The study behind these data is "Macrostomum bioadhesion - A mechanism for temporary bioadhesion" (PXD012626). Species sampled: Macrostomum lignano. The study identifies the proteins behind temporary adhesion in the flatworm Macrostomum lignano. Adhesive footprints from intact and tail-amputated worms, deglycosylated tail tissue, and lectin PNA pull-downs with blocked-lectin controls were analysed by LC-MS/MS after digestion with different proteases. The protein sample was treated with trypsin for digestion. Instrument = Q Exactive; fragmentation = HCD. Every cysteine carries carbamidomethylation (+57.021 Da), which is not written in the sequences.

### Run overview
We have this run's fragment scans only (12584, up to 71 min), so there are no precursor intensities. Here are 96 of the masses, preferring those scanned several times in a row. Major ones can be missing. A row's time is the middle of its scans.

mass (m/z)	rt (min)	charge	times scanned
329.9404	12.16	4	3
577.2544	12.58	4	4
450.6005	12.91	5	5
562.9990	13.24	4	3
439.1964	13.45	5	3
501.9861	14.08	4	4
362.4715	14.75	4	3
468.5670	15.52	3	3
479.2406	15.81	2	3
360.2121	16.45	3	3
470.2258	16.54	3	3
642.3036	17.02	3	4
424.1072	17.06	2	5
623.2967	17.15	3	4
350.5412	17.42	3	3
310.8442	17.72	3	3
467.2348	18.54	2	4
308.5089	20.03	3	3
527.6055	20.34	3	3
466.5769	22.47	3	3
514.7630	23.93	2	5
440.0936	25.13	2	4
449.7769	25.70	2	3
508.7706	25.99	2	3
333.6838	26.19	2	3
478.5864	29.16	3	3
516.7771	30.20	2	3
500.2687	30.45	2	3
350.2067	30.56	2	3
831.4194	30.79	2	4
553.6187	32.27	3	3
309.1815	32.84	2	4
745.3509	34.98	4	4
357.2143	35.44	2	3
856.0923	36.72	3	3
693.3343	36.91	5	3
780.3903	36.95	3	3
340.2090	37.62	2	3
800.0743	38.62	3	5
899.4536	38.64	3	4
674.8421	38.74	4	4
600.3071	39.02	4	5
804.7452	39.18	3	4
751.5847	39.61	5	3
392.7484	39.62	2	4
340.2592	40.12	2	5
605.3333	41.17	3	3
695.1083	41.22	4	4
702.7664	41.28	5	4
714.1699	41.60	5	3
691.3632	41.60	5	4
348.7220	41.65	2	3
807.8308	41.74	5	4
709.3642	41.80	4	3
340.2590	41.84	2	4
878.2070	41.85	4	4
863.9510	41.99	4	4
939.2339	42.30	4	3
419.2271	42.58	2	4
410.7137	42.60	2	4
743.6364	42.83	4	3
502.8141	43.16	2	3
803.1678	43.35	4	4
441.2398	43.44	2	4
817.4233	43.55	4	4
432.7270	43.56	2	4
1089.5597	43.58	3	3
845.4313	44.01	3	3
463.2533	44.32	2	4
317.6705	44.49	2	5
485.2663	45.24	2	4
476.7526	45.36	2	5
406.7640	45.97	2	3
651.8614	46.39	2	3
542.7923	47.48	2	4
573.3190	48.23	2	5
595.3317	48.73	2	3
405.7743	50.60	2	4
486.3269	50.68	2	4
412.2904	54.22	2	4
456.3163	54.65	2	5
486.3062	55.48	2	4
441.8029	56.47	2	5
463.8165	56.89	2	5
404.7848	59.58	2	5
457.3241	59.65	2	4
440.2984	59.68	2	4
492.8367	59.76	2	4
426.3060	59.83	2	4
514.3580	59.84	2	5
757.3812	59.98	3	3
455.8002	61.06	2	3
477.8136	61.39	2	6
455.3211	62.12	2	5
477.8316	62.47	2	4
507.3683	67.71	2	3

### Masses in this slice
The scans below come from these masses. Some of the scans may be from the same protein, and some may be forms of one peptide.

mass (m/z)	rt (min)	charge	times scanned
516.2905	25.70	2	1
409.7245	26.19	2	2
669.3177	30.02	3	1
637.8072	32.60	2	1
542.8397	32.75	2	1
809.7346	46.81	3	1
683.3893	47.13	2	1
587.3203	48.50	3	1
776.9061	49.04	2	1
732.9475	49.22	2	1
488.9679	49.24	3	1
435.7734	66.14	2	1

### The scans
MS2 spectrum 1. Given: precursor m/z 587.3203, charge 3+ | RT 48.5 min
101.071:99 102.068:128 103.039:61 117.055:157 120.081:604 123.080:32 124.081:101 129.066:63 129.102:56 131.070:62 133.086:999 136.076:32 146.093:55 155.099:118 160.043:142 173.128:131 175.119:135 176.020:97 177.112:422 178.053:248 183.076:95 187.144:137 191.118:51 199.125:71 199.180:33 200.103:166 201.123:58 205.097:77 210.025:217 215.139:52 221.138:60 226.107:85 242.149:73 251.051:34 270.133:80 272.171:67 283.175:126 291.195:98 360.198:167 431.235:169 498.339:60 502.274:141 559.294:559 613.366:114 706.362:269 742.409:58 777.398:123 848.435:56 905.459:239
Matched peaks:
ion	m/z
y1	175.119
y3	360.198
y4	431.235
y5	502.274
y6	559.294
y7	706.362
y8	777.398
y9	848.435
y10	905.459
b2	200.103
b7	742.409
b2-NH3	183.076
internal IGA	242.149
imm Q	101.071
imm F	120.081
Interpretation: AQTIQSLIGAAFGAAGQR
Conf.: firm, 99%
Source protein: methylmalonate-semialdehyde dehydrogenase (CoA acylating) (A0A1I8HRT1)

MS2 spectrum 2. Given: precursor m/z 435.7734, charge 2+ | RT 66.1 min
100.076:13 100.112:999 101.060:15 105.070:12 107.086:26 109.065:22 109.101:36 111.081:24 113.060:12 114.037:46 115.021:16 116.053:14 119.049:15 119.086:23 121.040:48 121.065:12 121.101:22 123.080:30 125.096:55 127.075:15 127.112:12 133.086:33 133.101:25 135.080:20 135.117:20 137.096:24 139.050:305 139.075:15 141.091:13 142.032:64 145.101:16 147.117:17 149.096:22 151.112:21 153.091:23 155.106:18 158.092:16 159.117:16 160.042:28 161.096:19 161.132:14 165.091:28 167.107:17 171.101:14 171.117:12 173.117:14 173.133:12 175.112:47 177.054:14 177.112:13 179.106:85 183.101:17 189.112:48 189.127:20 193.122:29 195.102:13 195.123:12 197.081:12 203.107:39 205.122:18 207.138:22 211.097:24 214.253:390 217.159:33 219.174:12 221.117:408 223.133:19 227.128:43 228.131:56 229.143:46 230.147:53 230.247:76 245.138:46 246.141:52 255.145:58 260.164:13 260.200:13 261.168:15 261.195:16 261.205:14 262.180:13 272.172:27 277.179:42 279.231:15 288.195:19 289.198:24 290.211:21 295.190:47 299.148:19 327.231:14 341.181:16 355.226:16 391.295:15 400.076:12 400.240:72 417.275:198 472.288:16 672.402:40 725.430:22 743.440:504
Matched peaks: -
Interpretation: unassigned

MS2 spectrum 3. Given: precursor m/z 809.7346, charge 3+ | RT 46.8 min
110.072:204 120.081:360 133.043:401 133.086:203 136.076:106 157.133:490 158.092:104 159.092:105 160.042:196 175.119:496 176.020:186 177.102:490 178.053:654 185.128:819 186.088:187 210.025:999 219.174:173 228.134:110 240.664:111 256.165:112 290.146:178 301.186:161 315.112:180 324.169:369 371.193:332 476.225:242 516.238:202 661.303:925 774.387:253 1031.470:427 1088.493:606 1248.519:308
Matched peaks:
ion	m/z
y1	175.119
y2	290.146
y3	476.225
y5	661.303
y6	774.387
y8	1031.470
y8(2+)	516.238
y9	1088.493
y10	1248.519
b2	185.128
b3	256.165
b4	371.193
y1-NH3	158.092
a2	157.133
internal AN	186.088
internal IGG	228.134
internal CGP	315.112
imm C(cam)	133.043
imm W	159.092
Interpretation: ALADIGGIVLANACGPCIGQWDR
Conf.: firm, 99%
Source protein: Aconitate hydratase, mitochondrial (A0A1I8GD75)

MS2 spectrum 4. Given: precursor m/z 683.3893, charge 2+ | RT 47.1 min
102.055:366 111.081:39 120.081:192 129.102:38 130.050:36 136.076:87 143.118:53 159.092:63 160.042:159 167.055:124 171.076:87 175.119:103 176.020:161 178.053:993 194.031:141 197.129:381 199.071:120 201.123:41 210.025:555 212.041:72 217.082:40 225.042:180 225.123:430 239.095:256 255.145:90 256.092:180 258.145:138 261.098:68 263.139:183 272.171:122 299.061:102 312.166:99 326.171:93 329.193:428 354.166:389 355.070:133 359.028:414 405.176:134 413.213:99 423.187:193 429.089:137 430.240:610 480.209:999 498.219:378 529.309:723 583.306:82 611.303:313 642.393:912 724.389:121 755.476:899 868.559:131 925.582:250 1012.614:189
Matched peaks:
ion	m/z
y1	175.119
y2	272.171
y3	329.193
y4	430.240
y5	529.309
y6	642.393
y7	755.476
y8	868.559
y9	925.582
y10	1012.614
b2	225.123
b3	354.166
b5	498.219
b6	611.303
b7	724.389
y2-NH3	255.145
y3-NH3	312.166
y4-NH3	413.213
b4-H2O	423.187
b5-H2O	480.209
a2	197.129
a3	326.171
a6	583.306
internal ES-H2O	199.071
internal VT	201.123
internal ES	217.082
internal SGL	258.145
imm E	102.055
Interpretation: (pyro)-QLESGLLLVTGPR
Conf.: firm, 99%
Source protein: Large ribosomal subunit protein eL6 (A0A1I8J7E8)

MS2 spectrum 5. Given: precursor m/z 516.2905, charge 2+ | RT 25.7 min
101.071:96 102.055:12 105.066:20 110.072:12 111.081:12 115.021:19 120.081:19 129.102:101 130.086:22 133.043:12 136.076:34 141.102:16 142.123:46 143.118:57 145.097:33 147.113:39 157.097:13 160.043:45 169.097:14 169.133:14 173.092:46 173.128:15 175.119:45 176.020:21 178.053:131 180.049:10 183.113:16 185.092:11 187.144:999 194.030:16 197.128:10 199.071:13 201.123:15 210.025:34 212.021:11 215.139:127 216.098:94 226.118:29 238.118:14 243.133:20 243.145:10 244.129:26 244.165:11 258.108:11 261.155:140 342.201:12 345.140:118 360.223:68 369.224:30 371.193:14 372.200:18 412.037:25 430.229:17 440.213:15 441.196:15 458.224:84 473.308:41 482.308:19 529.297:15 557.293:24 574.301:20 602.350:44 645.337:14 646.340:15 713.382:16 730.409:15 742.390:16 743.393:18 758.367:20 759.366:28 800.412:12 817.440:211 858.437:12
Matched peaks:
ion	m/z
y1	147.113
y2	261.155
y3	360.223
y4	473.308
y5	602.350
y6	730.409
y7	817.440
b2	215.139
b4	430.229
y1-H2O	129.102
y1-NH3	130.086
y2-H2O	243.145
y2-NH3	244.129
y6-NH3	713.382
y7-NH3	800.412
b2-H2O	197.128
a2	187.144
internal IS-CO	173.128
internal IS-H2O	183.113
internal IS	201.123
internal SQ	216.098
internal EL	243.133
internal QE	258.108
internal ELV	342.201
internal SQE	345.140
internal QEL	371.193
internal ISQE	458.224
imm Q	101.071
imm E	102.055
Interpretation: TISQELVNK
Conf.: firm, 99%
Source protein: Calmodulin (A0A1I8G2U5)

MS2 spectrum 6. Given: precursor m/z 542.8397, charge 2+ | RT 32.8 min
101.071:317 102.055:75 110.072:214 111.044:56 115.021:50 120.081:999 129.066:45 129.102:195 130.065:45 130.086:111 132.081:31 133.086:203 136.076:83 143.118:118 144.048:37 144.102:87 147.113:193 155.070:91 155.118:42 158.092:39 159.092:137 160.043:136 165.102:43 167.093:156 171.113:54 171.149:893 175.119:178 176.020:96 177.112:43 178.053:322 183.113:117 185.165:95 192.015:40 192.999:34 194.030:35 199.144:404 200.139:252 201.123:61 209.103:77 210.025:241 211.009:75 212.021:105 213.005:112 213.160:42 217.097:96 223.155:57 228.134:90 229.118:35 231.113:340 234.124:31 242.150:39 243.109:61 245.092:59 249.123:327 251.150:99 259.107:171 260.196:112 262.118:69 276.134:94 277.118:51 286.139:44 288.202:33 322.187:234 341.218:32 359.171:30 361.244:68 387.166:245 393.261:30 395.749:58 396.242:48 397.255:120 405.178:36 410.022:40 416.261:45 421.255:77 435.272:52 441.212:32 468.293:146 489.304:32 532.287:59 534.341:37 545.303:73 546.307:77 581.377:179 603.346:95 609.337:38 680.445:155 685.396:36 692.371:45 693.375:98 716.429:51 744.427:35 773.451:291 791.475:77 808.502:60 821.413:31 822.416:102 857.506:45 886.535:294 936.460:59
Matched peaks:
ion	m/z
y1	147.113
y2	260.196
y3	361.244
y4	489.304
y5	603.346
y6	716.429
y7	773.451
y8	886.535
b2	199.144
y1-H2O	129.102
y1-NH3	130.086
a2	171.149
imm Q	101.071
Interpretation: VVLGLNQTIK
Conf.: firm, 99%
Source protein: Large ribosomal subunit protein eL30 (BOX15_Mlig031765g3, A0A267H548)
Likely co-fragmented peptide: FNEFEQLR, 2+, precursor 541.77. Ions: y1 175.119, b2 262.118, y2 288.202, y3 416.261, y4 545.303, y5 692.371, y6 821.413

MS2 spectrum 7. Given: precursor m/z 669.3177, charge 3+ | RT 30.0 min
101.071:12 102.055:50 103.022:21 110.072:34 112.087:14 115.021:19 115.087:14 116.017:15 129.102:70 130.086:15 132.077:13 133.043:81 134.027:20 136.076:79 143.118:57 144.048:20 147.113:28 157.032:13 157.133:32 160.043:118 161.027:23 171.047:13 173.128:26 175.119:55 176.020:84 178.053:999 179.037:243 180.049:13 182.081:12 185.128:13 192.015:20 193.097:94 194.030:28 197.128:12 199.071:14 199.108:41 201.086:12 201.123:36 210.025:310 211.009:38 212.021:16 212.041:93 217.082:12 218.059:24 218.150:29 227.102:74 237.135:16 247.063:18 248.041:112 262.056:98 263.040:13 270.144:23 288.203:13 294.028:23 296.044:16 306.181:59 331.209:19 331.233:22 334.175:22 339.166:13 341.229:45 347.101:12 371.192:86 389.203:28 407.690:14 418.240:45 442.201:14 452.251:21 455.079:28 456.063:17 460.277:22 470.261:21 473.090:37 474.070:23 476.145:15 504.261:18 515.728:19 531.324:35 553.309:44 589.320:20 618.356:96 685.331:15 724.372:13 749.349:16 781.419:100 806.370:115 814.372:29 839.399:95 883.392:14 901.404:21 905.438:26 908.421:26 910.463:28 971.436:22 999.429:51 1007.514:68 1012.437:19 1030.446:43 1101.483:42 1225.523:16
Matched peaks: -
Interpretation: no peptide assigned

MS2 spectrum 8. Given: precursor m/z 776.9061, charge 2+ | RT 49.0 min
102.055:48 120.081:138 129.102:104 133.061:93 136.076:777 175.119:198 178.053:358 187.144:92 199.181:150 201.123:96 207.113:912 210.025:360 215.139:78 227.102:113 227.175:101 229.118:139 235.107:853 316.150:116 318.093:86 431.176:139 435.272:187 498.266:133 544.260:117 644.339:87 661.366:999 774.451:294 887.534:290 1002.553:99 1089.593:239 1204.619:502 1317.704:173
Matched peaks: -
Interpretation: no reliable match

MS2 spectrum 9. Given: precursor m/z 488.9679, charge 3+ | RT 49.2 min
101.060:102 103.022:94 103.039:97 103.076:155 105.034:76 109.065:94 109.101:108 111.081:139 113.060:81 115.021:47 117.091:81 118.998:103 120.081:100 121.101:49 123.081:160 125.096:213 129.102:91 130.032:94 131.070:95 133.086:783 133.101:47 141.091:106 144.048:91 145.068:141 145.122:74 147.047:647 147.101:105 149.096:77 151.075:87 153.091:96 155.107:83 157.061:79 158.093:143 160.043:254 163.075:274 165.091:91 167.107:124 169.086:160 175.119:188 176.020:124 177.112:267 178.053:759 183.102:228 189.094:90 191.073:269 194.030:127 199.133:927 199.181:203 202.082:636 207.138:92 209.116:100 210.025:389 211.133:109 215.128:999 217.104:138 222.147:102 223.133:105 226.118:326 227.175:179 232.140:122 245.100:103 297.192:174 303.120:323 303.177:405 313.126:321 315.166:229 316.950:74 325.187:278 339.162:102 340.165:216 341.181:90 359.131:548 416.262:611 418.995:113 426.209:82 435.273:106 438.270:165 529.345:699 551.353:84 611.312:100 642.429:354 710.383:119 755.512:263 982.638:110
Matched peaks:
ion	m/z
y1	175.119
y2	232.140
y3	303.177
y4	416.262
y5	529.345
y6	642.429
y7	755.512
y10	982.638
b2	202.082
b3	315.166
b7	611.312
b8	710.383
y1-NH3	158.093
internal APG	226.118
internal PGAV	325.187
internal PGAVL	438.270
internal PGAVLI	551.353
Interpretation: SNLAPGAVLILLAGR
Conf.: firm, 99%
Source protein: Large ribosomal subunit protein eL6 (A0A1I8J7E8)

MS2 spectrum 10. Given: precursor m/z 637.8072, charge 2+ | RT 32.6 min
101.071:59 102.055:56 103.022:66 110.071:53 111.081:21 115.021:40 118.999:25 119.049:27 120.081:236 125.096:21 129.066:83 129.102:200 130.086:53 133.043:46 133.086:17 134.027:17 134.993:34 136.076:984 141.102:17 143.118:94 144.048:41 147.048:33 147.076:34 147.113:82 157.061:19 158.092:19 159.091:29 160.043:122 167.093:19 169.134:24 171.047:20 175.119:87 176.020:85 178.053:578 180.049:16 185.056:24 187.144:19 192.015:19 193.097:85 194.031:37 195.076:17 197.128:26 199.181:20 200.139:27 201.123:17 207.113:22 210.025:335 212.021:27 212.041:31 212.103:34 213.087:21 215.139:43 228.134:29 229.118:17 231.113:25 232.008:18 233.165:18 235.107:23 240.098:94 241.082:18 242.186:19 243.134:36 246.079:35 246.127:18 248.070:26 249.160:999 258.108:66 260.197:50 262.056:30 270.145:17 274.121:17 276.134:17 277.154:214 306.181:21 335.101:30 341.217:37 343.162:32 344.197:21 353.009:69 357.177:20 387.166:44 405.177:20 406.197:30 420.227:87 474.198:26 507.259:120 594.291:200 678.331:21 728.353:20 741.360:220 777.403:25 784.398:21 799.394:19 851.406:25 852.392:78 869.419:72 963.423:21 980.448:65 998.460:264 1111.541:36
Matched peaks:
ion	m/z
y1	147.113
y2	260.197
y3	420.227
y4	507.259
y5	594.291
y6	741.360
y7	869.419
y8	998.460
y9	1111.541
b2	277.154
b3	406.197
y1-H2O	129.102
y1-NH3	130.086
y2-H2O	242.186
y7-H2O	851.406
y7-NH3	852.392
y8-H2O	980.448
a2	249.160
internal FS-CO	207.113
internal IE-CO	215.139
internal FS	235.107
internal EQ-H2O	240.098
internal IE	243.134
internal CL-CO	246.127
internal SC	248.070
internal EQ	258.108
internal CL	274.121
internal QF	276.134
internal SSC	335.101
internal EQF-H2O	387.166
internal EQF	405.177
imm Q	101.071
imm E	102.055
imm F	120.081
imm C(cam)	133.043
imm Y	136.076
Interpretation: YIEQFSSCLK
Conf.: firm, 99%
Source protein: Calmodulin (A0A1I8G2U5)

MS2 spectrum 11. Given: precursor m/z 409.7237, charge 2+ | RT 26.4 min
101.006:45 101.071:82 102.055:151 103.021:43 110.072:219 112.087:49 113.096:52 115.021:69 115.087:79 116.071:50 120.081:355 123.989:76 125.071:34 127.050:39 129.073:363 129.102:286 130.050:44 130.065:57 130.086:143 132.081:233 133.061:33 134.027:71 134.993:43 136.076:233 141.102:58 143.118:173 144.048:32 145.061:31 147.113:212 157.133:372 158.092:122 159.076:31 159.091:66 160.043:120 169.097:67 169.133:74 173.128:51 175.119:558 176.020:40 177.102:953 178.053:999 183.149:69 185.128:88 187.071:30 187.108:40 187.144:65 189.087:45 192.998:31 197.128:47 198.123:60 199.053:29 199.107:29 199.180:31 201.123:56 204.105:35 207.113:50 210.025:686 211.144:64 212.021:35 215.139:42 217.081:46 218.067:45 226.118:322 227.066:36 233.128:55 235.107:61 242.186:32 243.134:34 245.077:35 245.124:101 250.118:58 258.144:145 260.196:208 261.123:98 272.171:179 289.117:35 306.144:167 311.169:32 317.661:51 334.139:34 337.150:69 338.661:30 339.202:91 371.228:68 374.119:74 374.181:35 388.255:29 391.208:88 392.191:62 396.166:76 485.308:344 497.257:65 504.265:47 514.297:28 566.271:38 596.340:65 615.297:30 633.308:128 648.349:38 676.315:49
Matched peaks: -
Interpretation: no peptide assigned

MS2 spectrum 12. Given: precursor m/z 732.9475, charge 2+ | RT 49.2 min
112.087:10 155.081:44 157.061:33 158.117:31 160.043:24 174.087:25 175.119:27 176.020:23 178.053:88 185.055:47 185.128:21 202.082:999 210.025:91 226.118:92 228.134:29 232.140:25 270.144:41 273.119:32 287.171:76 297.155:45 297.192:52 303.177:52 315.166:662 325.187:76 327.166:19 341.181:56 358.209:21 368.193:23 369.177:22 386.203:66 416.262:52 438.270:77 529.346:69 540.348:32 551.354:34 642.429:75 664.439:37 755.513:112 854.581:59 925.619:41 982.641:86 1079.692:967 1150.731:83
The same neutral mass as scan 9, at another charge and at about the same time. Recurring here: scan 9's y1, y2, y3, y4, y5, y6, y7 and y10.
Matched peaks:
ion	m/z
y1	175.119
y2	232.140
y3	303.177
y4	416.262
y5	529.346
y6	642.429
y7	755.513
y8	854.581
y9	925.619
y10	982.641
y11	1079.692
y11(2+)	540.348
y12	1150.731
b2	202.082
b3	315.166
b4	386.203
b2-NH3	185.055
b3-H2O	297.155
b4-H2O	368.193
b4-NH3	369.177
a2	174.087
a3	287.171
a4	358.209
internal PG	155.081
internal LA	185.128
internal APG	226.118
internal NL	228.134
internal PGAV	325.187
internal PGAVL	438.270
internal PGAVLI	551.354
imm R-NH3	112.087
Interpretation: SNLAPGAVLILLAGR
Conf.: firm, 99%
Source protein: Large ribosomal subunit protein eL6 (A0A1I8J7E8)

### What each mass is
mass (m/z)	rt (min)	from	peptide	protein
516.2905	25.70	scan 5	TISQELVNK	Calmodulin (A0A1I8G2U5)
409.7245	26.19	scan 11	unknown	-
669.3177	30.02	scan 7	unknown	-
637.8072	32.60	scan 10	YIEQFSSCLK	Calmodulin (A0A1I8G2U5)
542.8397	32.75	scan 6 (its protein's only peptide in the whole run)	VVLGLNQTIK	Large ribosomal subunit protein eL30 (A0A267H548) (rests on one peptide)
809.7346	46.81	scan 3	ALADIGGIVLANACGPCIGQWDR	Aconitate hydratase, mitochondrial (A0A1I8GD75)
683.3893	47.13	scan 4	(pyro)-QLESGLLLVTGPR	Large ribosomal subunit protein eL6 (A0A1I8J7E8)
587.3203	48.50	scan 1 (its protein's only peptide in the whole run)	AQTIQSLIGAAFGAAGQR	methylmalonate-semialdehyde dehydrogenase (CoA acylating) (A0A1I8HRT1) (rests on one peptide)
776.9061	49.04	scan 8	unknown	-
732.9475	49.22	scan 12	SNLAPGAVLILLAGR	Large ribosomal subunit protein eL6 (A0A1I8J7E8)
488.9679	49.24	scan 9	SNLAPGAVLILLAGR	Large ribosomal subunit protein eL6 (A0A1I8J7E8)
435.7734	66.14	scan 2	unknown	-

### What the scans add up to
- Scans 4, 9 and 12: 2 peptides of Large ribosomal subunit protein eL6 (A0A1I8J7E8). These scans cover residues 109-123 and 134-146 of its 771 residues.
- Scans 5 and 10: 2 peptides of Calmodulin (A0A1I8G2U5). These scans cover residues 991-1009 of its 1073 residues.